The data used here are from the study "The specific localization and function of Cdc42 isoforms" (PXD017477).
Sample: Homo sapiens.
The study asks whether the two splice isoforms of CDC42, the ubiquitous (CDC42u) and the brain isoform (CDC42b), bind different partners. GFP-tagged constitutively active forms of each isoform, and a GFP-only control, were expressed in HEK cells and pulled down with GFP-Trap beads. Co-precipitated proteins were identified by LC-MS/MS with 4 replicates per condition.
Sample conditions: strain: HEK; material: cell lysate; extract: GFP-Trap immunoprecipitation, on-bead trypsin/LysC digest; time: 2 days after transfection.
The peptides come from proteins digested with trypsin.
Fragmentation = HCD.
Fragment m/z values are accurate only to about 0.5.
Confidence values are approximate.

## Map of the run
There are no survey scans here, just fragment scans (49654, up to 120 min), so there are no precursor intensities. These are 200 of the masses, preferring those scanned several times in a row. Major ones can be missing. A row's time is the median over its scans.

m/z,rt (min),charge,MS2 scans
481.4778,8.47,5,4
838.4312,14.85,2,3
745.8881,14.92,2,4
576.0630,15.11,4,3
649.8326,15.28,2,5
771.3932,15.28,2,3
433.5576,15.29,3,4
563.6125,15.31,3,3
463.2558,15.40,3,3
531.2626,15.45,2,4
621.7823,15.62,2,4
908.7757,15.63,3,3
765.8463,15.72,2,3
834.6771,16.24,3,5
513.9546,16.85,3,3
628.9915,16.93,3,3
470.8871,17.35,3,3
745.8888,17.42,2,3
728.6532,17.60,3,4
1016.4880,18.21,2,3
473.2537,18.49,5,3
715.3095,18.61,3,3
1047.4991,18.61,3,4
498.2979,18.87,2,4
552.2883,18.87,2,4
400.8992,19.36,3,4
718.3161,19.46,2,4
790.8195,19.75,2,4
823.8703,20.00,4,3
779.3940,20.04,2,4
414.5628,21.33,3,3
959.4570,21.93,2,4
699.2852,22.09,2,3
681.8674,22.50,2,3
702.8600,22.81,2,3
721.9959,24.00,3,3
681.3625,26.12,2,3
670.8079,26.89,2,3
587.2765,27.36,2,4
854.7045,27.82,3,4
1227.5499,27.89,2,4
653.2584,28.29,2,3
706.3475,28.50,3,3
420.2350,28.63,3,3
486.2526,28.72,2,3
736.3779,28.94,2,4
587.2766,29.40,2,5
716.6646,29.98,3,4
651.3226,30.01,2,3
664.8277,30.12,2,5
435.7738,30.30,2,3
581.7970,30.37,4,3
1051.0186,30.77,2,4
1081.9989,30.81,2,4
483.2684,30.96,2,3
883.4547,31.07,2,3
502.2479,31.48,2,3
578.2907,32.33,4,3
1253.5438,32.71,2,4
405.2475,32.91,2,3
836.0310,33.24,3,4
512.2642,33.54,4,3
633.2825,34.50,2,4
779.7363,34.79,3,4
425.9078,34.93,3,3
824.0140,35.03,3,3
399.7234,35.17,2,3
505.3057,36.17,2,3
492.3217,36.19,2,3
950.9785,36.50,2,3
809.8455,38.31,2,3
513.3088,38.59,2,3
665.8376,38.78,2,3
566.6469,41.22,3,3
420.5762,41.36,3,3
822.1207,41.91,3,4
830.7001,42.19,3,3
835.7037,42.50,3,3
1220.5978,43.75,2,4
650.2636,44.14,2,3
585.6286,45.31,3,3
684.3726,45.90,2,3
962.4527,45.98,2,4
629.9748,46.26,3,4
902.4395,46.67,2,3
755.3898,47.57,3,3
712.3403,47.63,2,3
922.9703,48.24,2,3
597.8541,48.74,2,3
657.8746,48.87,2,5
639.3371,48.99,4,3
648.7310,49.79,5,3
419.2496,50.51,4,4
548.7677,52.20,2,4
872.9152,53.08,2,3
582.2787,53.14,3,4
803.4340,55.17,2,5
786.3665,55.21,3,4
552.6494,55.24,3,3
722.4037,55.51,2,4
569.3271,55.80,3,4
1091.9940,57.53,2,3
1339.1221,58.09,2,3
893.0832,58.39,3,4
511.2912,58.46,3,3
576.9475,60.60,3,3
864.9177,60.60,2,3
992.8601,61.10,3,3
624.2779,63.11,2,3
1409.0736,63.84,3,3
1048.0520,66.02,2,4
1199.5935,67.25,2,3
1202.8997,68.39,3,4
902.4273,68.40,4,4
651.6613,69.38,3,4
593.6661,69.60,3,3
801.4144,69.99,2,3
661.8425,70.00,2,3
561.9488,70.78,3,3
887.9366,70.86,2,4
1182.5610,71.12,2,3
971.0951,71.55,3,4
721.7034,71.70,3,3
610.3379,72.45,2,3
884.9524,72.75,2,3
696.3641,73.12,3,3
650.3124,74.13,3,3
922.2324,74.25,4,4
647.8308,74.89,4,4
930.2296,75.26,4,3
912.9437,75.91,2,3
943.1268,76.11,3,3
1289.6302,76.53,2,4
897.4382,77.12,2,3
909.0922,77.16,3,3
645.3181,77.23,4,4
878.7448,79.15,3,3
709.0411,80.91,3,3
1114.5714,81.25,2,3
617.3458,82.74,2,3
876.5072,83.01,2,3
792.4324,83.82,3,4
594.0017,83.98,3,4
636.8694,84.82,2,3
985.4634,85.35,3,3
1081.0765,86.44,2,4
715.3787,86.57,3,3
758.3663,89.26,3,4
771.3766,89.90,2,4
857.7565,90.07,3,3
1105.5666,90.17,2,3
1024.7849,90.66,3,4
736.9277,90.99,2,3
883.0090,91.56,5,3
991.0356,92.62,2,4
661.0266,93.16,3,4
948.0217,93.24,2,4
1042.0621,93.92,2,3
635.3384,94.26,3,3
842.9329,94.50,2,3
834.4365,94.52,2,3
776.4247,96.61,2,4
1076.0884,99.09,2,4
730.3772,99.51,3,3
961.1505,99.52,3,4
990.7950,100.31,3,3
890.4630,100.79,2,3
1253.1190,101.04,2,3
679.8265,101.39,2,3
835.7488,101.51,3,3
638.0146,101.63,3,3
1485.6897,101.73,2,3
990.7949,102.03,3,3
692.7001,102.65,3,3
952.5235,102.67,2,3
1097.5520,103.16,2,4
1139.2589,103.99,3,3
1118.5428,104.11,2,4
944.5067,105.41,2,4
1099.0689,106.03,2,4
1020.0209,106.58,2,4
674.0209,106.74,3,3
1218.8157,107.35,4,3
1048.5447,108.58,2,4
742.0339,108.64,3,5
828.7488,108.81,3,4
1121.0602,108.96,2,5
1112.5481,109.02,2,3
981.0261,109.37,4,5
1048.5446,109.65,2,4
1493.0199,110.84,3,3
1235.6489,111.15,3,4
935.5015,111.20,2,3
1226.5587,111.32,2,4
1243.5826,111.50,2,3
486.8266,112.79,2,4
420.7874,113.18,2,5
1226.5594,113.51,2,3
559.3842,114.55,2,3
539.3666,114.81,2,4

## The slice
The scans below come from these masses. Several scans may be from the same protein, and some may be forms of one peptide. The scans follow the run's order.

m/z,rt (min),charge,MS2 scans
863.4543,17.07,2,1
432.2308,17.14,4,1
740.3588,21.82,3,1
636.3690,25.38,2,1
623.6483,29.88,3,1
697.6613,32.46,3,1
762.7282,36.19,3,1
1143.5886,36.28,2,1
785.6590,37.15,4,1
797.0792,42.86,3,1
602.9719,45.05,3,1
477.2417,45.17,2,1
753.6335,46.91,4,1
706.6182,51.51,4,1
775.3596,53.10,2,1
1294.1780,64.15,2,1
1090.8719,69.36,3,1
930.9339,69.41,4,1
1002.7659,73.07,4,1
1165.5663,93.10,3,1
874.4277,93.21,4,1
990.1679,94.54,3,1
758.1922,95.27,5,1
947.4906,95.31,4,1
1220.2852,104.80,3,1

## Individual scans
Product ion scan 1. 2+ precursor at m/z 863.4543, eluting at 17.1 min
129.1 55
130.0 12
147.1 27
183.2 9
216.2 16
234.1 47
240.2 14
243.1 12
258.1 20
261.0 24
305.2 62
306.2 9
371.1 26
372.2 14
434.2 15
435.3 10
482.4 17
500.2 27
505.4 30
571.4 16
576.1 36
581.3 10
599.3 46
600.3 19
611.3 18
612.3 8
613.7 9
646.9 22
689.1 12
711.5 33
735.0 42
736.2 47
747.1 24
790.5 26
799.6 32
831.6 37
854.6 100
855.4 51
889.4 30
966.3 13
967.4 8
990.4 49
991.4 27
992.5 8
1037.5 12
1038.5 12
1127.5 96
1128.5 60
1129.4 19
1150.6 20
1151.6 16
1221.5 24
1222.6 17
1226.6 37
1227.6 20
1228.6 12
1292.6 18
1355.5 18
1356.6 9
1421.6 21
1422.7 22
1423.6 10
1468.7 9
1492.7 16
Annotation:
y1-H2O	129.1
y1	147.1
y2	234.1
b2-H2O	240.2
b2	258.1
y3	305.2
b3	371.1
y4	434.2
b4	500.2
a5	571.4
y6	576.1
b5-H2O	581.3
b5	599.3
b5 isotope	600.3
b11^2	611.3
y12^2	613.7
b12^2	646.9
b13^2	711.5
y14^2	735.0
b6	736.2
b15^2 or y15-H2O^2	790.5
y15^2	799.6
p-H2O^2	854.6
y9	889.4
b8	966.3
b8 isotope	967.4
y10	990.4
y10 isotope	991.4
b9	1037.5
y11	1127.5
y11 isotope	1128.5
b10	1150.6
b10 isotope	1151.6
b11	1221.5
b11 isotope	1222.6
y12	1226.6
y12 isotope	1227.6
b12	1292.6
y13	1355.5
y13 isotope	1356.6
b13	1421.6
b13 isotope	1422.7
y14	1468.7
b14	1492.7
Putative peptide: KELEVHTEALAAEASK
Confidence in the match: 99%
From: Serine/threonine-protein kinase MRCK alpha (CDC42BPA, Q5VT25)

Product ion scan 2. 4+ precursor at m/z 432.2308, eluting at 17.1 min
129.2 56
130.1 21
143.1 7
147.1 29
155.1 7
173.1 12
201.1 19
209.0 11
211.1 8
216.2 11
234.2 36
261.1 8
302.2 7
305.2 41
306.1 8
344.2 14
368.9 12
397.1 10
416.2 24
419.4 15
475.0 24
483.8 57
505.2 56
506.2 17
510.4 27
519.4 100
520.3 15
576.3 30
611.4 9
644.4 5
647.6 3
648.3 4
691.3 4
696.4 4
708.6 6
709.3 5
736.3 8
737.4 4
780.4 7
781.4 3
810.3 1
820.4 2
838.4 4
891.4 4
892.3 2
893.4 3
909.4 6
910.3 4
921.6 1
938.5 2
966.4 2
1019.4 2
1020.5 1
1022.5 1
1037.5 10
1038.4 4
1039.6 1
The same neutral mass as scan 1, in a different charge state and at about the same time. The peaks in common include scan 1's b6, b8, b9, b11^2, y1, y2, y3 and y6.
Annotation:
y1-H2O	129.2
y1	147.1
y2-H2O	216.2
y2	234.2
y3	305.2
b6^2	368.9
y4-H2O	416.2
b7^2	419.4
b8-H2O^2 or b13^3	475.0
b8^2	483.8
y5	505.2
y5 isotope	506.2
b9-H2O^2	510.4
b9^2	519.4
y6	576.3
b11^2	611.4
b6	736.3
b6 isotope	737.4
b8	966.4
b9	1037.5
b9 isotope	1038.4
Putative peptide: KELEVHTEALAAEASK
Confidence in the match: 99%
From: Serine/threonine-protein kinase MRCK alpha (CDC42BPA, Q5VT25)

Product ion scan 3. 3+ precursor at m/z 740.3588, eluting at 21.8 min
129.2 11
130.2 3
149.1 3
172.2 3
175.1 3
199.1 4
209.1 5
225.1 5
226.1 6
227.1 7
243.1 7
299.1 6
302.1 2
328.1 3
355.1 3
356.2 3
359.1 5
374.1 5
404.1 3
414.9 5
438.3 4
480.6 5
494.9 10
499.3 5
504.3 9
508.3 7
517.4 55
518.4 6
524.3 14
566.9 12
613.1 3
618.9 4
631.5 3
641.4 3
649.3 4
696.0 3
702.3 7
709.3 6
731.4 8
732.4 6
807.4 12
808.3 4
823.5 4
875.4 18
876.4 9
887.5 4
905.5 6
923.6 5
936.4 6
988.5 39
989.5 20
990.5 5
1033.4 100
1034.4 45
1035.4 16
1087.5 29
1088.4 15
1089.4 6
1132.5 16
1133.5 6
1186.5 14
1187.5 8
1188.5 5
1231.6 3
Annotation:
y1-H2O	129.2
b2-H2O	225.1
b2-NH3	226.1
b2	243.1
b3-H2O	356.2
b3	374.1
b8^2	438.3
b9^2	494.9
y4	504.3
y9^2	517.4
y10^2	566.9
y7	807.4
y7 isotope	808.3
y15^2	823.5
b8	875.4
b8 isotope	876.4
y17^2	923.6
y8	936.4
b9	988.5
b9 isotope	989.5
y9	1033.4
y9 isotope	1034.4
b10	1087.5
b10 isotope	1088.4
y10	1132.5
y10 isotope	1133.5
b11	1186.5
b11 isotope	1187.5
y11	1231.6
Putative peptide: NKMAEGDELVVPETSDNSRK
Confidence in the match: 99%
From: Serine/threonine-protein kinase MRCK alpha (CDC42BPA, Q5VT25)

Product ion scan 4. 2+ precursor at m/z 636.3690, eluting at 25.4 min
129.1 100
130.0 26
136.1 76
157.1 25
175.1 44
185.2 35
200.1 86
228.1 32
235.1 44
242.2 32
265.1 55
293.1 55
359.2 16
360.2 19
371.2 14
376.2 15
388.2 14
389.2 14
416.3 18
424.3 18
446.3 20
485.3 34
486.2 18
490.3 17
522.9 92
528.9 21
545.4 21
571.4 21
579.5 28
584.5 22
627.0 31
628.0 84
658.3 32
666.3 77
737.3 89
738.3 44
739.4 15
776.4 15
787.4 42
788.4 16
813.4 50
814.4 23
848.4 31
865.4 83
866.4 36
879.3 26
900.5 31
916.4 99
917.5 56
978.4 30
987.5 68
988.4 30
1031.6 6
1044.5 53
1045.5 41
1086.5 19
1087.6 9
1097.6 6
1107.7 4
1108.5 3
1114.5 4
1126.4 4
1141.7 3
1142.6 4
Annotation:
y1-H2O	157.1
y1	175.1
a2	200.1
b2	228.1
y3	416.3
b4	485.3
y8^2	522.9
y4	545.4
y9^2	579.5
y5	658.3
y6	787.4
y6 isotope	788.4
y7	916.4
y7 isotope	917.5
y8	1044.5
y8 isotope	1045.5
b9	1097.6
Putative peptide: NLKEEIEKLR
Confidence in the match: 99%
From: Serine/threonine-protein kinase MRCK alpha (CDC42BPA, Q5VT25)

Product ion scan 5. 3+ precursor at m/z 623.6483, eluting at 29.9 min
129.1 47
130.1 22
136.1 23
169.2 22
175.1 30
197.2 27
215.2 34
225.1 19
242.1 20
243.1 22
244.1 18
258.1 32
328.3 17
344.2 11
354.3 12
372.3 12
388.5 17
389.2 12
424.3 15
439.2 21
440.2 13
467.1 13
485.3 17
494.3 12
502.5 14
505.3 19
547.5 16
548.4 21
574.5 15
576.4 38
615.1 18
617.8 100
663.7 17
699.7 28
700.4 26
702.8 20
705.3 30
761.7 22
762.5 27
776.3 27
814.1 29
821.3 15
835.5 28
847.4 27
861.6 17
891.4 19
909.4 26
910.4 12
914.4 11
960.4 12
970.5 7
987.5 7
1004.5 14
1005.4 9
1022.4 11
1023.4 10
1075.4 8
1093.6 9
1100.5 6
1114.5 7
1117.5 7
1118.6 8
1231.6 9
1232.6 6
Annotation:
y1	175.1
a2	215.2
b2-H2O	225.1
b2	243.1
a3	344.2
b3	372.3
y8^2	424.3
y13^3	467.1
y4	505.3
b10^2	547.5
y5	576.4
p-H2O^3	617.8
y13^2	699.7
y6	705.3
y7	776.3
y15^2	814.1
y8	847.4
y16-H2O^2	861.6
b8-H2O	891.4
b8	909.4
b8 isotope	910.4
y9	960.4
b9-H2O	1004.5
b9-H2O isotope	1005.4
b9	1022.4
b10-H2O	1075.4
b10	1093.6
Putative peptide: ELEVHTEALAAEASKDR
Confidence in the match: 99%
From: Serine/threonine-protein kinase MRCK alpha (CDC42BPA, Q5VT25)

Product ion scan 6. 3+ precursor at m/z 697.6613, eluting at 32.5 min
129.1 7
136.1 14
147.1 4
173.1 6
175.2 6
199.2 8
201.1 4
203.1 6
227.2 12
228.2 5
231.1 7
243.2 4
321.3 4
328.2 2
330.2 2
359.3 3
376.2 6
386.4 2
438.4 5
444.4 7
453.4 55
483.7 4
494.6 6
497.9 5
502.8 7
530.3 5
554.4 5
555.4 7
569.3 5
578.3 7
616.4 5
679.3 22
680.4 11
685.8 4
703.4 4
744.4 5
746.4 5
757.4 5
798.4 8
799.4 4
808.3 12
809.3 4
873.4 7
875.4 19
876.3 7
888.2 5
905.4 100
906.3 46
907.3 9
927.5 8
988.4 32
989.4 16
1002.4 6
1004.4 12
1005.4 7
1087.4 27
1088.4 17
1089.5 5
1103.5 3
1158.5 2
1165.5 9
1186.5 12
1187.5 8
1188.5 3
Against scan 3, this peptide measures about 128.09 Da lighter. Shared peaks include that scan's b2, b8, b9, b10 and b11. Shifted by that mass, divided by the ion's charge: scan 3's y4 to 376.2 (y3 here), y7 to 679.3 (y6 here), y8 to 808.3 (y7 here), y9 to 905.4 (y8 here), y9^2 to 453.4 (y8^2 here).
Annotation:
y1	175.2
b2	243.2
y3	376.2
y8^2	453.4
y9^2	502.8
y5	578.3
y6	679.3
y6 isotope	680.4
b7	746.4
b14^2	757.4
y7	808.3
y7 isotope	809.3
b8	875.4
b8 isotope	876.3
y8	905.4
y8 isotope	906.3
b9	988.4
b9 isotope	989.4
y9	1004.4
y9 isotope	1005.4
b10	1087.4
b10 isotope	1088.4
y10	1103.5
b11	1186.5
b11 isotope	1187.5
Putative peptide: NKMAEGDELVVPETSDNSR
Confidence in the match: 99%
From: Serine/threonine-protein kinase MRCK alpha (CDC42BPA, Q5VT25)

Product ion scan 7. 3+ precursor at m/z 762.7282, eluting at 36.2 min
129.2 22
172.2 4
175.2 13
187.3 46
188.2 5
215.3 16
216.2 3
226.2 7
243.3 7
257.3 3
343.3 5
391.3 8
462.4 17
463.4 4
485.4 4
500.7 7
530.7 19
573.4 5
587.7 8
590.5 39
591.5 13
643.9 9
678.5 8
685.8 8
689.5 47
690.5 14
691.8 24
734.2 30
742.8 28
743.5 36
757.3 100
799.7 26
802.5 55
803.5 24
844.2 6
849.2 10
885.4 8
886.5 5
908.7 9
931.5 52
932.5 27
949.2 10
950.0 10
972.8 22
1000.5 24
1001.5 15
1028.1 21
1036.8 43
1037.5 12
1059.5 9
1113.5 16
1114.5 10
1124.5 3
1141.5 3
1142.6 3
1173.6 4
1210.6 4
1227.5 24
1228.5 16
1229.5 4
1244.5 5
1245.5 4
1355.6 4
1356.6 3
Annotation:
y1	175.2
a2	187.3
b2	215.3
b3	343.3
y3	391.3
y4	462.4
y4 isotope	463.4
b8^2	500.7
y9^2	530.7
y5-NH3	573.4
y10^2	587.7
y5	590.5
y5 isotope	591.5
y11^2	643.9
b11^2	678.5
y6	689.5
y6 isotope	690.5
b12-H2O^2	734.2
b12^2	742.8
b13^2	799.7
y7	802.5
y7 isotope	803.5
y14^2	844.2
b14^2	849.2
b7	885.4
b7 isotope	886.5
y15^2	908.7
y8	931.5
y8 isotope	932.5
y16^2	972.8
b8	1000.5
b8 isotope	1001.5
y17^2	1036.8
y9	1059.5
b9	1113.5
b9 isotope	1114.5
y10	1173.6
b10-NH3	1210.6
b10	1227.5
b10 isotope	1228.5
b11	1355.6
b11 isotope	1356.6
Putative peptide: TLQQEREDLNKELVQASER
Confidence in the match: 99%
From: Serine/threonine-protein kinase MRCK alpha (CDC42BPA, Q5VT25)

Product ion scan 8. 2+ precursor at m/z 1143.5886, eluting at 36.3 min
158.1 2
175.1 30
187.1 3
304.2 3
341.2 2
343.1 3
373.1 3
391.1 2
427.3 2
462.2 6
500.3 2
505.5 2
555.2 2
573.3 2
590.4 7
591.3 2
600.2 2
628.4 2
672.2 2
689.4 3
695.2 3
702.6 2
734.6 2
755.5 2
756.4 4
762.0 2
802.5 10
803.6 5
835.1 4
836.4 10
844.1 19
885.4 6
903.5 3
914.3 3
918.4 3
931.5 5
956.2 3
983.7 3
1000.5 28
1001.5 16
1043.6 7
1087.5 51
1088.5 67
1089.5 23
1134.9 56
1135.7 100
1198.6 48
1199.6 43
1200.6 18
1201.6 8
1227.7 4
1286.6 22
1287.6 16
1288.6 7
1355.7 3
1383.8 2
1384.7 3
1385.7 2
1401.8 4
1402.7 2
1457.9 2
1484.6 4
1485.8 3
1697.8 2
The same neutral mass as scan 7, in a different charge state and at about the same time. Shared peaks include that scan's y1, y3, y4, y5, y6, y7, y8 and y14^2.
Annotation:
y1-NH3	158.1
y1	175.1
a2	187.1
y2	304.2
b3	343.1
y3-H2O	373.1
y3	391.1
y4	462.2
y5-NH3	573.3
y5	590.4
y5 isotope	591.3
b5	600.2
y6	689.4
b6	756.4
y7	802.5
y7 isotope	803.6
y14^2	844.1
b7	885.4
y8	931.5
b8	1000.5
b8 isotope	1001.5
p-H2O^2	1134.9
b10	1227.7
y11	1286.6
y11 isotope	1287.6
b11	1355.7
y12-H2O	1383.8
y12-NH3	1384.7
y12-NH3 isotope	1385.7
y12	1401.8
y12 isotope	1402.7
b12	1484.6
Putative peptide: TLQQEREDLNKELVQASER
Confidence in the match: 99%
From: Serine/threonine-protein kinase MRCK alpha (CDC42BPA, Q5VT25)

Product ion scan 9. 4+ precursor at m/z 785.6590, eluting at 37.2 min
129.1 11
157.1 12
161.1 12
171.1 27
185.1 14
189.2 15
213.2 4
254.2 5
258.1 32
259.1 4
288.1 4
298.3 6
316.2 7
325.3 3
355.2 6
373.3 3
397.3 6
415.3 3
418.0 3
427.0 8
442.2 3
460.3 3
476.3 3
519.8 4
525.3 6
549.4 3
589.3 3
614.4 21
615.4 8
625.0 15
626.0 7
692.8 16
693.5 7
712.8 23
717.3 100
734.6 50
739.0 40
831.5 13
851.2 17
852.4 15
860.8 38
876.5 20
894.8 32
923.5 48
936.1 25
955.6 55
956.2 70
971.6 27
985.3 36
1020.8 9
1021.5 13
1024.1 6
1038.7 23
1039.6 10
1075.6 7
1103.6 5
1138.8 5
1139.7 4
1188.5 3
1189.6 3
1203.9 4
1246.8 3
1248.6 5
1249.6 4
Annotation:
y1-H2O	129.1
a2	161.1
b2-H2O	171.1
b2	189.2
b3-H2O	258.1
b4-H2O	355.2
b4	373.3
y7^2	427.0
b5-H2O	442.2
b5	460.3
y8^2	476.3
y9^2	519.8
y5	614.4
y5 isotope	615.4
y11^2	625.0
y19^3	692.8
b8-H2O	717.3
y23^3	831.5
y7 or b17^2	852.4
y24^3	860.8
y16^2	876.5
y26^3	923.5
y27^3	955.6
y9-NH3	1021.5
y9 or y19^2	1038.7
y21^2	1138.8
y23^2	1246.8
y11	1248.6
y11 isotope	1249.6
Putative peptide: STSPSTSSEAEPVKTVDSTPLSVHTPTLRK
Confidence in the match: 99%
From: a variant or close relative of Serine/threonine-protein kinase MRCK alpha (CDC42BPA, Q5VT25)

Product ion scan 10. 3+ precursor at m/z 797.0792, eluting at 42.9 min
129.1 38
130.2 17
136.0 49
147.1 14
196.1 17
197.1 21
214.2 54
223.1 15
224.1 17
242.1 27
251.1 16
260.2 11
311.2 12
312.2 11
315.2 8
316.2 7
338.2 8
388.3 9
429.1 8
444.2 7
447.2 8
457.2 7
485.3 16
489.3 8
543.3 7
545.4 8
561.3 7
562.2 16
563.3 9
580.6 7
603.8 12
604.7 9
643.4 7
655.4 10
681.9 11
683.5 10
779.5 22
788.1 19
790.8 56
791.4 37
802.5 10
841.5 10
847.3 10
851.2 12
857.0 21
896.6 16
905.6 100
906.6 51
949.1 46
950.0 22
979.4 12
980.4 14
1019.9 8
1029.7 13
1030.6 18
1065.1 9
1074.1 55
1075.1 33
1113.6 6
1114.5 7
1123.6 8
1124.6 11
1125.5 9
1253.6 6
Annotation:
y1-H2O	129.1
imm(Y)	136.0
y1	147.1
a2	214.2
b2-H2O	224.1
b2	242.1
y2	260.2
b3-H2O	311.2
y3	388.3
y4	489.3
b5-H2O	561.3
b5-NH3	562.2
p-H2O^3	790.8
y7-H2O	841.5
y15^2	857.0
y16-H2O^2	896.6
y16^2	905.6
y17^2	949.1
y18^2	1030.6
b19^2 or y19-H2O^2	1065.1
y19^2	1074.1
y9	1124.6
y9 isotope	1125.5
y10	1253.6
Putative peptide: QISYSPGVCSIEHQQEITKLK at M+1
Confidence in the match: 90%
From: Serine/threonine-protein kinase MRCK alpha (CDC42BPA, Q5VT25)

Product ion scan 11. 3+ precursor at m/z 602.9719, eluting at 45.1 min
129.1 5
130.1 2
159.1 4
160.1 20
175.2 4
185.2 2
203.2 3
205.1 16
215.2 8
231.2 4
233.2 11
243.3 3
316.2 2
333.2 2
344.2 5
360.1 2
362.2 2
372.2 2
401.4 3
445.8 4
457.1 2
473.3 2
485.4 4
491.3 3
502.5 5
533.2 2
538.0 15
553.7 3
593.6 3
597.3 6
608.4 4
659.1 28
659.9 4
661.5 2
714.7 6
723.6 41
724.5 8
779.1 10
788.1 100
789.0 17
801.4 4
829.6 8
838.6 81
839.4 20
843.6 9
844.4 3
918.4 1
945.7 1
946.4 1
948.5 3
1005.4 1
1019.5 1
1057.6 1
Annotation:
y1	175.2
a2	205.1
b2-H2O	215.2
b2	233.2
y3	333.2
b3-H2O	344.2
b3	362.2
y8^2	445.8
b4-H2O	473.3
b4	491.3
y9^2	502.5
y5	533.2
y10^2	538.0
p-H2O^3	597.3
y12^2	659.1
y13^2	723.6
y14-H2O^2	779.1
y14^2	788.1
y15-H2O^2	829.6
y15^2	838.6
Putative peptide: MTEELEALRNSSLGTR
Confidence in the match: 99%
From: Serine/threonine-protein kinase MRCK alpha (CDC42BPA, Q5VT25)

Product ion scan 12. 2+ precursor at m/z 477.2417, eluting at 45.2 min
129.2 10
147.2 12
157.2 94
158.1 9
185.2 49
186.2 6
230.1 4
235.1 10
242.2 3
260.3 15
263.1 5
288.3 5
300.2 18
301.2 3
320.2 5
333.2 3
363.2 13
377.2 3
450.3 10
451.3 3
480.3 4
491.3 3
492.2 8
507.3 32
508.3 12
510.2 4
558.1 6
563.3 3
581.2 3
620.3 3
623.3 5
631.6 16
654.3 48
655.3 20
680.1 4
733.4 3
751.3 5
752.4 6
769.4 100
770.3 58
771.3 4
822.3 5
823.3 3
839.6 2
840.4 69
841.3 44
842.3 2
Annotation:
y1-H2O	129.2
y1	147.2
a2	157.2
b2	185.2
y2-H2O	242.2
y2	260.3
b3	300.2
y3	363.2
y4	450.3
y4 isotope	451.3
y5	507.3
y5 isotope	508.3
a6	563.3
y6	654.3
y6 isotope	655.3
y7-H2O	751.3
y7-NH3	752.4
y7	769.4
y7 isotope	770.3
y8-H2O	822.3
y8	840.4
y8 isotope	841.3
Putative peptide: LADFGSCLK
Confidence in the match: 90%
From: Serine/threonine-protein kinase MRCK alpha (CDC42BPA, Q5VT25) (or a close relative)

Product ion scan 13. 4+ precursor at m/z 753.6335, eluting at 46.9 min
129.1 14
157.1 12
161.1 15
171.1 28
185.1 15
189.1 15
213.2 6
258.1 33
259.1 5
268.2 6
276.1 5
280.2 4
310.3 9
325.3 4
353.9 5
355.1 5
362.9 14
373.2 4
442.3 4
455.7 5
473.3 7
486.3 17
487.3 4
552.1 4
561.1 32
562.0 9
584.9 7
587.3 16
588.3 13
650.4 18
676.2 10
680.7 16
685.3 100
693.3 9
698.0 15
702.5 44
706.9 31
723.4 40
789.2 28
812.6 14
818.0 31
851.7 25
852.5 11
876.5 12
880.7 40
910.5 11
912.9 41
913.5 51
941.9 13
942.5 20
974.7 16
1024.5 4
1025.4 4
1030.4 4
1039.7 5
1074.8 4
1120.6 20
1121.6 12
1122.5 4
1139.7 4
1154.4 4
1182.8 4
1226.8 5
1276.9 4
Compared with scan 9, this peptide measures about 128.10 Da lighter. Recurring here: scan 9's b2 and b4. Shifted by that mass, divided by the ion's charge: that scan's y5 to 486.3 (y4 here), y7^2 to 362.9 (y6^2 here), y9^2 to 455.7 (y8^2 here), y11 to 1120.6 (y10 here), y16^2 to 812.6 (y15^2 here).
Annotation:
y1-H2O	157.1
a2	161.1
b2-H2O	171.1
b2	189.1
b3-H2O	258.1
b3	276.1
b4-H2O	355.1
y6^2	362.9
b4	373.2
b5-H2O	442.3
y8^2	455.7
y4	486.3
y4 isotope	487.3
y10^2 or b6	561.1
y5	587.3
y18^3	650.4
y19^3	693.3
y15^2	812.6
y23^3	818.0
y24^3	851.7
b17^2	852.5
y16^2	876.5
y25^3	880.7
y8	910.5
y26^3	912.9
y27^3	941.9
y18^2	974.7
y20^2	1074.8
y10	1120.6
y10 isotope	1121.6
y22^2	1182.8
y24^2	1276.9
Putative peptide: STSPSTSSEAEPVKTVDSTPLSVHTPTLR
Confidence in the match: 99%
From: a variant or close relative of Serine/threonine-protein kinase MRCK alpha (CDC42BPA, Q5VT25)

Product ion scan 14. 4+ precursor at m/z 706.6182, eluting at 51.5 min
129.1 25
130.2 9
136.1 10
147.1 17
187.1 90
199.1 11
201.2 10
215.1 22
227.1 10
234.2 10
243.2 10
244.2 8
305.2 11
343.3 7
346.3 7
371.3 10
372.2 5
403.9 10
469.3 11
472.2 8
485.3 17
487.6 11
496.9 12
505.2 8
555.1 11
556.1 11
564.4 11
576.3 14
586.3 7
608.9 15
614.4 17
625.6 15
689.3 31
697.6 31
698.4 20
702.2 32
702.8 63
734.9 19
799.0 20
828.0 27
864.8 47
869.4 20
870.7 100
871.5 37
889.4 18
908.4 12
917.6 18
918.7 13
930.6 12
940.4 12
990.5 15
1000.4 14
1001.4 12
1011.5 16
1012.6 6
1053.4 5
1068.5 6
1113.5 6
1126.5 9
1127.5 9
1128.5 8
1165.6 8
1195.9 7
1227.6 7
Annotation:
y1-H2O	129.1
y1	147.1
a2	187.1
b2	215.1
y2	234.2
y3	305.2
b3	343.3
y5	505.2
y11^2	564.4
y6	576.3
y17^3	608.9
y7	689.3
p-H2O^4	702.2
b12^2 or y14^2	734.9
y15^2	799.0
y22^3	828.0
y23^3	870.7
y9-H2O	871.5
y9	889.4
b15-H2O^2 or y24^3	908.4
b15^2	917.6
y10	990.5
b8	1000.4
b18^2	1068.5
b9	1113.5
y11	1127.5
y11 isotope	1128.5
b21^2	1195.9
b10	1227.6
Putative peptide: TLQQEREDLNKLEVHTEALAAEASK
Confidence in the match: 99%
From: a variant or close relative of Serine/threonine-protein kinase MRCK alpha (CDC42BPA, Q5VT25)

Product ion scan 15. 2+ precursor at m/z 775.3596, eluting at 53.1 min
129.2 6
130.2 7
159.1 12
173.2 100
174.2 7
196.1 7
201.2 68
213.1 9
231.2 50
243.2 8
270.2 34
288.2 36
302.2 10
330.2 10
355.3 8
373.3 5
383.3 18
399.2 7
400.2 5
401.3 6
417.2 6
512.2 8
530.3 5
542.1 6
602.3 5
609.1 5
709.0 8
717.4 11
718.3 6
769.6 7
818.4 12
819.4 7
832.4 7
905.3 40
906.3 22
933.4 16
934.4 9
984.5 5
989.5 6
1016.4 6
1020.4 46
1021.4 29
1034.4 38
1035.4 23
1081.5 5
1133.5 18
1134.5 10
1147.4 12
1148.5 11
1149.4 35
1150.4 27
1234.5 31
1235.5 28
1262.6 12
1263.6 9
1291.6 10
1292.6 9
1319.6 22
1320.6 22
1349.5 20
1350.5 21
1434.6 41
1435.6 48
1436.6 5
Annotation:
imm(W)	159.1
a2	173.2
b2	201.2
y2-H2O	213.1
y2	231.2
b3-H2O	270.2
b3	288.2
a4	373.3
b4-H2O	383.3
y3-H2O	399.2
b4	401.3
y3	417.2
b5-H2O	512.2
b5	530.3
y6	717.4
y7	832.4
y8	933.4
y8 isotope	934.4
b9	989.5
y9	1020.4
y9 isotope	1021.4
b11	1133.5
b11 isotope	1134.5
y10	1149.4
y10 isotope	1150.4
y11	1262.6
y11 isotope	1263.6
a12	1291.6
b12	1319.6
b12 isotope	1320.6
y12	1349.5
y12 isotope	1350.5
b13	1434.6
Putative peptide: SLSLESTDRGSWDP
Confidence in the match: 99%
From: Serine/threonine-protein kinase MRCK alpha (CDC42BPA, Q5VT25)

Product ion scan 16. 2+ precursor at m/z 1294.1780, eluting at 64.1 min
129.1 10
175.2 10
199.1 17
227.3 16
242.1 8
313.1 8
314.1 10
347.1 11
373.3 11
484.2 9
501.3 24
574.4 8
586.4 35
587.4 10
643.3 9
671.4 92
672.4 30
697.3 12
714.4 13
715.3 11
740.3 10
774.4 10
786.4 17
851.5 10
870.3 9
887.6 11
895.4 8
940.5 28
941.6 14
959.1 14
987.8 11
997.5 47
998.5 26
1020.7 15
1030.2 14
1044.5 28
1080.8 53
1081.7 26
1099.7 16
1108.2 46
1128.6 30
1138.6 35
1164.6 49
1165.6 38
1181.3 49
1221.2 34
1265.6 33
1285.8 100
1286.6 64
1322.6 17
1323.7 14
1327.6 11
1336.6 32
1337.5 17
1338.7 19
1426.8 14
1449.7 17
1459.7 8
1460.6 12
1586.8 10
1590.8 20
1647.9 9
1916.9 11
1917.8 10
Annotation:
y1-H2O	129.1
a2	199.1
b2	227.3
y2-H2O	242.1
b3	314.1
y3	373.3
y4-NH3	484.2
y4	501.3
y6	671.4
y6 isotope	672.4
b7	740.3
y7	786.4
b8-NH3	870.3
b8	887.6
y9	940.5
y9 isotope	941.6
b18^2	959.1
y10	997.5
y10 isotope	998.5
y20^2	1080.8
b21^2	1108.2
y11	1128.6
b10	1138.6
b22^2	1164.6
y22^2	1181.3
b23^2	1221.2
y12	1265.6
b12	1322.6
b12 isotope	1323.7
y13	1336.6
y13 isotope	1337.5
y14	1449.7
b13	1459.7
y15	1586.8
b14	1590.8
b15	1647.9
b18	1916.9
b18 isotope	1917.8
Putative peptide: LISNPTNFNHIAHMGPGDGIQILK
Confidence in the match: 99%
From: Serine/threonine-protein kinase MRCK alpha (CDC42BPA, Q5VT25)

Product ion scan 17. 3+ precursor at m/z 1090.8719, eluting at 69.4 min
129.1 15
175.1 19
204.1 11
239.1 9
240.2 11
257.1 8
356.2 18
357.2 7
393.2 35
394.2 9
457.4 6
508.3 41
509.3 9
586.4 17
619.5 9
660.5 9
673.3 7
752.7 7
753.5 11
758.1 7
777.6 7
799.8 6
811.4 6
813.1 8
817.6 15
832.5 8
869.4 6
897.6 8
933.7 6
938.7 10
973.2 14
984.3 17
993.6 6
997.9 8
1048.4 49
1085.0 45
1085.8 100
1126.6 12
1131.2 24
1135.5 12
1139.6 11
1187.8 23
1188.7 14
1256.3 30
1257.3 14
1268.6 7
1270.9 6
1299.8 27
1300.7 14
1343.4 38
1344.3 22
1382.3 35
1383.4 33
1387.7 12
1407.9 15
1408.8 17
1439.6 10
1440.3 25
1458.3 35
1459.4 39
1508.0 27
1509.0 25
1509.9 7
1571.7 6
Annotation:
b2^2	129.1
y1	175.1
b2-H2O	239.1
b2-NH3	240.2
b2	257.1
b3	356.2
y3	393.2
y3 isotope	394.2
b4	457.4
y4	508.3
y4 isotope	509.3
b5	586.4
y11^2	660.5
b6	673.3
y13^2	752.7
y14^2	817.6
a8	869.4
b8	897.6
y16^2	938.7
y27^3	1048.4
p-H2O^3	1085.0
b10 or b20^2	1139.6
y20^2	1187.8
y21^2	1256.3
y22^2	1299.8
y23^2	1343.4
b24^2	1382.3
y24^2	1407.9
b25^2	1439.6
y25^2	1458.3
y26^2	1508.0
y27^2	1571.7
Putative peptide: KQVTESSHLEQQLEEANAVRQELDDAFR
Confidence in the match: 99%
From: Serine/threonine-protein kinase MRCK alpha (CDC42BPA, Q5VT25)

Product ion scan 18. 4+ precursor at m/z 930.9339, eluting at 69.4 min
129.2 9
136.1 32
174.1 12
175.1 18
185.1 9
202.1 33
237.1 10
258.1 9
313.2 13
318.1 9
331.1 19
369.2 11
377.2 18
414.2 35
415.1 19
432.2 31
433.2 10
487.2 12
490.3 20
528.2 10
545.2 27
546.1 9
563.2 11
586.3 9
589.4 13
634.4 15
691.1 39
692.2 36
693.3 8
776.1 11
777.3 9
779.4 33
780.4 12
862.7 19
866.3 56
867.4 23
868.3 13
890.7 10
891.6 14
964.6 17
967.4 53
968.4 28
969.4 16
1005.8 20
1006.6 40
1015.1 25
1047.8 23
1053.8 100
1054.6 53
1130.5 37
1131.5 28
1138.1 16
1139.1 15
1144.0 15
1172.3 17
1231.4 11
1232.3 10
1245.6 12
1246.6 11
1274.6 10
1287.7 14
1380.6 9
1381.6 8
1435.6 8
Annotation:
imm(Y)	136.1
a2	174.1
y1	175.1
b2-NH3	185.1
b2	202.1
b3	331.1
y3	377.2
b4-H2O	414.2
b4	432.2
b4 isotope	433.2
y4	490.3
b5-H2O	545.2
b5-H2O isotope	546.1
b5	563.2
y5	589.4
y7	779.4
y7 isotope	780.4
y8	866.3
y8 isotope	867.4
y9	967.4
y9 isotope	968.4
y18^2	1015.1
y29^3	1053.8
y10	1130.5
y10 isotope	1131.5
b21^2	1144.0
b22^2	1172.3
b23^2	1245.6
y13	1435.6
Putative peptide: NSETMPPPTHTAFSGHHLPFVGFTYTSSCVLSDR
Confidence in the match: 90%
From: Serine/threonine-protein kinase MRCK alpha (CDC42BPA, Q5VT25)

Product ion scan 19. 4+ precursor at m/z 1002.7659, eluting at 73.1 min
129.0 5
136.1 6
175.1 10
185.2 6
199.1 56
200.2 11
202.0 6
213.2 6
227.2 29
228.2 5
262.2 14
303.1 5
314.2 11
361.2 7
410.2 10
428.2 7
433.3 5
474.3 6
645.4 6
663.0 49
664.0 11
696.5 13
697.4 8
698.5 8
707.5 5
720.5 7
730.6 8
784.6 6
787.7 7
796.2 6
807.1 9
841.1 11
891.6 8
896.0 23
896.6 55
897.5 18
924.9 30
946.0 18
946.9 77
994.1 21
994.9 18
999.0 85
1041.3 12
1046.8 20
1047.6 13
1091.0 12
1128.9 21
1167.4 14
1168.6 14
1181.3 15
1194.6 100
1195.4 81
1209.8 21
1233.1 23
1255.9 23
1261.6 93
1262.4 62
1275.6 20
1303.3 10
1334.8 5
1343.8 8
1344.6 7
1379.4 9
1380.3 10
Annotation:
y1	175.1
a2	199.1
b2	227.2
y2	262.2
b3	314.2
b4-H2O	410.2
b4	428.2
y11^2	663.0
b20^3	696.5
y12^2	720.5
y13^2	784.6
b14^2	796.2
y22^3	807.1
y14^2	841.1
y24^3	896.6
y28^3 or b29-H2O^3	1041.3
y18^2	1046.8
y21^2	1181.3
y32^3 or y10-NH3	1194.6
y22^2	1209.8
y34^3	1261.6
y23^2	1275.6
y24^2	1343.8
y25^2	1379.4
Putative peptide: LISNPTNFNHIAHMGPGDGIQILKDLPMNPRPQESR
Confidence in the match: 99%
From: Serine/threonine-protein kinase MRCK alpha (CDC42BPA, Q5VT25)

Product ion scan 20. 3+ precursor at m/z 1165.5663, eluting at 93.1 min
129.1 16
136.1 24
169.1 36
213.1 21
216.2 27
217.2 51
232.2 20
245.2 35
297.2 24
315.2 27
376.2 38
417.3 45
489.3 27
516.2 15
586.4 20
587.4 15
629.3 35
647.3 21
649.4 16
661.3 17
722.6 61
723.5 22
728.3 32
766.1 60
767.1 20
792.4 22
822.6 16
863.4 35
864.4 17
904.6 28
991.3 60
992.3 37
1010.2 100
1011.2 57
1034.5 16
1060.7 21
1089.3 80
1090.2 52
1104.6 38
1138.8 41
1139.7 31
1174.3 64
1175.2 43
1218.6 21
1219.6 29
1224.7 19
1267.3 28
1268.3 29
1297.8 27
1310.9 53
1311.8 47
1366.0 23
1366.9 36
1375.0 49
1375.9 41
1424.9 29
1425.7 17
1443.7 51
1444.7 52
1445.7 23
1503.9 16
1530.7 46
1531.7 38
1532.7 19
Annotation:
imm(Y)	136.1
a2	217.2
y2	232.2
b2	245.2
y4	417.3
b4	489.3
b6-H2O	629.3
b6	647.3
y6	661.3
y13^2	722.6
b7-H2O	728.3
y14^2	766.1
y7	792.4
y15^2	822.6
y8	863.4
y8 isotope	864.4
y9	991.3
y9 isotope	992.3
y18^2	1010.2
y19^2	1060.7
y20^2	1089.3
y10	1104.6
y21^2	1138.8
y22^2	1174.3
b12	1218.6
y24^2	1267.3
y25^2	1310.9
y26^2	1375.0
y13	1443.7
y13 isotope	1444.7
y14	1530.7
y14 isotope	1531.7
Putative peptide: LMEDGTVQSSVAVGTPDYISPEILQAMEDGKGR at M+1
Confidence in the match: 85%
From: Serine/threonine-protein kinase MRCK alpha (CDC42BPA, Q5VT25)

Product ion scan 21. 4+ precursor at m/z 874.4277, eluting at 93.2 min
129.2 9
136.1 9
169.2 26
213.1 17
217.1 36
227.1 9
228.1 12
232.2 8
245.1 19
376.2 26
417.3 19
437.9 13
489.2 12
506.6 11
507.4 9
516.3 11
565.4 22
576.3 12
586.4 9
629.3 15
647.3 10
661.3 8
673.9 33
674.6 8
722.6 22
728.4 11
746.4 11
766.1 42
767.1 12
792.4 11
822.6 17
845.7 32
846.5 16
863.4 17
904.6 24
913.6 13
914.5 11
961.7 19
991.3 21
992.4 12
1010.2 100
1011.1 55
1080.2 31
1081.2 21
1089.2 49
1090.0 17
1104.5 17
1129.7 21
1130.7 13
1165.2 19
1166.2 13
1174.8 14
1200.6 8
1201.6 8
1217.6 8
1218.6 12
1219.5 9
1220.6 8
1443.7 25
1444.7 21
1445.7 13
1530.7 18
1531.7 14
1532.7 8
Annotation:
imm(Y)	136.1
a2	217.1
b2-H2O	227.1
y2	232.2
b2	245.1
y4	417.3
b8^2	437.9
b4	489.2
b6-H2O	629.3
b6	647.3
y6	661.3
y18^3 or y12^2	673.9
y13^2	722.6
b7-H2O	728.4
b7	746.4
y14^2	766.1
y7	792.4
y15^2	822.6
y8	863.4
y17^2	961.7
y9	991.3
y9 isotope	992.4
y18^2	1010.2
y20-H2O^2	1080.2
y20^2	1089.2
y10	1104.5
y22-H2O^2	1165.2
b12-NH3	1201.6
y11	1217.6
b12	1218.6
b12 isotope	1219.5
y13	1443.7
y13 isotope	1444.7
y14	1530.7
y14 isotope	1531.7
Putative peptide: LMEDGTVQSSVAVGTPDYISPEILQAMEDGKGR at M+1
Confidence in the match: 99%
From: Serine/threonine-protein kinase MRCK alpha (CDC42BPA, Q5VT25)

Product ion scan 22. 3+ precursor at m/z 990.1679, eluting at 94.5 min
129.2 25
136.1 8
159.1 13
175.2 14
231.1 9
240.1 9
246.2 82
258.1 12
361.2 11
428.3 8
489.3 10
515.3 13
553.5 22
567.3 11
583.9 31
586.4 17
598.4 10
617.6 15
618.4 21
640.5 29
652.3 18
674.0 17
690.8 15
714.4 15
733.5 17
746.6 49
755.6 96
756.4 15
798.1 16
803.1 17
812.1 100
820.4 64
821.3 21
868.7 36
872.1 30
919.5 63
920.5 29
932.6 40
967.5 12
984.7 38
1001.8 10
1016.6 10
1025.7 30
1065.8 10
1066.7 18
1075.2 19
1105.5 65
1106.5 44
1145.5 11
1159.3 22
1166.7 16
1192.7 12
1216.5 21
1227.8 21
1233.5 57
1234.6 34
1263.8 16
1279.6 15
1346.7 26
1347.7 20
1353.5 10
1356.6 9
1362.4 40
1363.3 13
Annotation:
imm(W)	159.1
y1	175.2
b2-H2O	240.1
y2	246.2
b2	258.1
y3	361.2
y4	489.3
b5	515.3
y9^2	553.5
b10^2	583.9
y10^2	617.6
y5	618.4
b11^2	640.5
b6	652.3
y11^2	674.0
b12^2	690.8
y6	733.5
b13^2	755.6
b14-H2O^2	803.1
b14^2	812.1
y7	820.4
y7 isotope	821.3
b15^2	868.7
y8	919.5
y8 isotope	920.5
b16^2	932.6
b8	967.5
y17^2	1001.8
b17-H2O^2	1016.6
b17^2	1025.7
b18^2	1075.2
y9	1105.5
y9 isotope	1106.5
y19^2	1159.3
b10	1166.7
y10-NH3	1216.5
y20^2	1227.8
y10	1233.5
y10 isotope	1234.6
b11	1279.6
y11	1346.7
y11 isotope	1347.7
y23^2	1356.6
b23^2	1362.4
Putative peptide: KESVAHWEAQITEIIQWVSDEKDAR
Confidence in the match: 99%
From: Serine/threonine-protein kinase MRCK alpha (CDC42BPA, Q5VT25)

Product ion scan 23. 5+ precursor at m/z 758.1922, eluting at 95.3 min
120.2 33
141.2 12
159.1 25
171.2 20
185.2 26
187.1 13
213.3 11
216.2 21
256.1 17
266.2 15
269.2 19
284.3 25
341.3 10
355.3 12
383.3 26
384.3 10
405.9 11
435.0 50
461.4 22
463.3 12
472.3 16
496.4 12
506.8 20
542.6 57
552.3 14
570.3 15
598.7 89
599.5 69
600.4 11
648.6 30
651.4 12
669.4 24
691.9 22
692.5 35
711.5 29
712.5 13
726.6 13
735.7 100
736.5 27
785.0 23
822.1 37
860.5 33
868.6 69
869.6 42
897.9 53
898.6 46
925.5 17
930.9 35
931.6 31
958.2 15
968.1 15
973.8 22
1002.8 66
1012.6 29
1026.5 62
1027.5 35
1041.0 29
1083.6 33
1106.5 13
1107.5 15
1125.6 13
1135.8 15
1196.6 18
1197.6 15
Annotation:
imm(F)	120.2
b2-H2O	141.2
b2	159.1
b3-H2O	269.2
y7^2	405.9
y4	461.4
y8^2	463.3
y9^2	506.8
y10^2	542.6
b6-H2O	552.3
b6	570.3
y12^2	648.6
b7-H2O	651.4
b7	669.4
y6	711.5
y6 isotope	712.5
y14^2	735.7
y15^2	785.0
y22^3	822.1
y23^3	860.5
y24^3	897.9
y8	925.5
y25^3	930.9
y26^3	973.8
y27^3	1002.8
y9	1012.6
y10	1083.6
y30^3	1106.5
y11	1196.6
y11 isotope	1197.6
Putative peptide: ASQPSVVISQVIDMRDEEFSVSSVLASDVIHASRK
Confidence in the match: 99%
From: Serine/threonine-protein kinase MRCK alpha (CDC42BPA, Q5VT25)

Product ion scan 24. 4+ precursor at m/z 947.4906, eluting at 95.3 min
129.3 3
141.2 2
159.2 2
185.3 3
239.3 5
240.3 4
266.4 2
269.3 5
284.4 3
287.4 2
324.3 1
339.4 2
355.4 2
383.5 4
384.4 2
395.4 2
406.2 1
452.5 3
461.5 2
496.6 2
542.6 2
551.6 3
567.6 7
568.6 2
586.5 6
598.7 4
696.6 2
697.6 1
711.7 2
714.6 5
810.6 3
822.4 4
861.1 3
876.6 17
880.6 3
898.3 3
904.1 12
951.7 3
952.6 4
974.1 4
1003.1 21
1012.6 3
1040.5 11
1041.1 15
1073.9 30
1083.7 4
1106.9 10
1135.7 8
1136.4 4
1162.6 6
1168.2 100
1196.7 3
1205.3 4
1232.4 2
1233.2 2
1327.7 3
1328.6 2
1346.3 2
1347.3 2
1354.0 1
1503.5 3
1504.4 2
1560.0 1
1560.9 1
The same neutral mass as scan 23, at another charge and at about the same time. Shared peaks include that scan's y9, y10 and y11.
Annotation:
y1-H2O	129.3
b2-H2O	141.2
b3-H2O	269.3
y7	810.6
y9	1012.6
y28^3	1040.5
y10	1083.7
y31^3	1135.7
y11	1196.7
y22^2	1232.4
y27^2	1503.5
Putative peptide: ASQPSVVISQVIDMRDEEFSVSSVLASDVIHASRK
Confidence in the match: 90%
From: Serine/threonine-protein kinase MRCK alpha (CDC42BPA, Q5VT25)

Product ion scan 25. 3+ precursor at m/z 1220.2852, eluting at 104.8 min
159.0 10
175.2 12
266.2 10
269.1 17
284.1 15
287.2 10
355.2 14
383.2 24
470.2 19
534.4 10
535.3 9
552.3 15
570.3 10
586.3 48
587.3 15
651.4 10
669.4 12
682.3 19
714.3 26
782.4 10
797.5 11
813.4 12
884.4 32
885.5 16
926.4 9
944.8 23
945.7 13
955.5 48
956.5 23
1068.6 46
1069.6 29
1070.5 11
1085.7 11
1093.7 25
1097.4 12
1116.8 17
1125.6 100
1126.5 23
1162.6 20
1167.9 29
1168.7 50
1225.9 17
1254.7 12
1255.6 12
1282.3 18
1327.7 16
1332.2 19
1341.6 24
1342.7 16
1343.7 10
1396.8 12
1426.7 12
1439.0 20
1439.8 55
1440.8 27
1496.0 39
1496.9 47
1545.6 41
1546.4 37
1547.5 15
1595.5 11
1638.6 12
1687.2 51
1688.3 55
Compared with scan 23, the neutral mass is about 128.09 Da lighter. The peaks in common include scan 23's b2, b6 and b7. Shifted by that mass: scan 23's y8 to 797.5 (y7 here), y9 to 884.4 (y8 here), y10 to 955.5 (y9 here), y11 to 1068.6 (y10 here).
Annotation:
b2	159.0
y1	175.2
b3-H2O	269.1
b3	287.2
y4	470.2
b6-H2O	552.3
b6	570.3
b7-H2O	651.4
b7	669.4
y6	682.3
b8	782.4
y7	797.5
y8	884.4
y8 isotope	885.5
y9	955.5
y9 isotope	956.5
y10	1068.6
y10 isotope	1069.6
y20-H2O^2	1093.7
b33^3	1162.6
y32^3 or y21^2	1167.9
y22^2	1225.9
y12	1254.7
y12 isotope	1255.6
y23^2	1282.3
y13	1341.6
y13 isotope	1342.7
y14	1440.8
y27^2	1496.0
y28^2	1545.6
b30^2	1595.5
y30^2	1638.6
y31^2	1687.2
Putative peptide: ASQPSVVISQVIDMRDEEFSVSSVLASDVIHASR
Confidence in the match: 99%
From: Serine/threonine-protein kinase MRCK alpha (CDC42BPA, Q5VT25)

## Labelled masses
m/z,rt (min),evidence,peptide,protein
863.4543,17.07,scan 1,KELEVHTEALAAEASK,CDC42BPA
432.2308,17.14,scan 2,KELEVHTEALAAEASK,CDC42BPA
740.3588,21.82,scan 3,NKMAEGDELVVPETSDNSRK,CDC42BPA
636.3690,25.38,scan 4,NLKEEIEKLR,CDC42BPA
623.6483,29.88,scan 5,ELEVHTEALAAEASKDR,CDC42BPA
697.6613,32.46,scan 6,NKMAEGDELVVPETSDNSR,CDC42BPA
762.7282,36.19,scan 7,TLQQEREDLNKELVQASER,CDC42BPA
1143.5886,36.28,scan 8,TLQQEREDLNKELVQASER,CDC42BPA
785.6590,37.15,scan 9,STSPSTSSEAEPVKTVDSTPLSVHTPTLRK,a variant or close relative of CDC42BPA
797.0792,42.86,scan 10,QISYSPGVCSIEHQQEITKLK at M+1,CDC42BPA
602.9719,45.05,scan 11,MTEELEALRNSSLGTR,CDC42BPA
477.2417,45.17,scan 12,LADFGSCLK,CDC42BPA (or a close relative)
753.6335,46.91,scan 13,STSPSTSSEAEPVKTVDSTPLSVHTPTLR,a variant or close relative of CDC42BPA
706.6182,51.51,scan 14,TLQQEREDLNKLEVHTEALAAEASK,a variant or close relative of CDC42BPA
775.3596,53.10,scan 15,SLSLESTDRGSWDP,CDC42BPA
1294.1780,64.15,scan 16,LISNPTNFNHIAHMGPGDGIQILK,CDC42BPA
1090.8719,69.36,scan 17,KQVTESSHLEQQLEEANAVRQELDDAFR,CDC42BPA
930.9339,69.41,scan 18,NSETMPPPTHTAFSGHHLPFVGFTYTSSCVLSDR,CDC42BPA
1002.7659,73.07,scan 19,LISNPTNFNHIAHMGPGDGIQILKDLPMNPRPQESR,CDC42BPA
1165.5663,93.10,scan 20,LMEDGTVQSSVAVGTPDYISPEILQAMEDGKGR at M+1,CDC42BPA
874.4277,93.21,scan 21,LMEDGTVQSSVAVGTPDYISPEILQAMEDGKGR at M+1,CDC42BPA
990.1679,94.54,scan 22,KESVAHWEAQITEIIQWVSDEKDAR,CDC42BPA
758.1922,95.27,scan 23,ASQPSVVISQVIDMRDEEFSVSSVLASDVIHASRK,CDC42BPA
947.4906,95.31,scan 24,ASQPSVVISQVIDMRDEEFSVSSVLASDVIHASRK,CDC42BPA
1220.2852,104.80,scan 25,ASQPSVVISQVIDMRDEEFSVSSVLASDVIHASR,CDC42BPA

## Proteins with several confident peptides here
- Scans 1, 2, 3, 4, 5, 6, 7, 8, 9, 10, 11, 12, 13, 14, 15, 16, 17, 18, 19, 20, 21, 22, 23, 24 and 25: 21 peptides of Serine/threonine-protein kinase MRCK alpha (CDC42BPA, Q5VT25) or of its close relatives.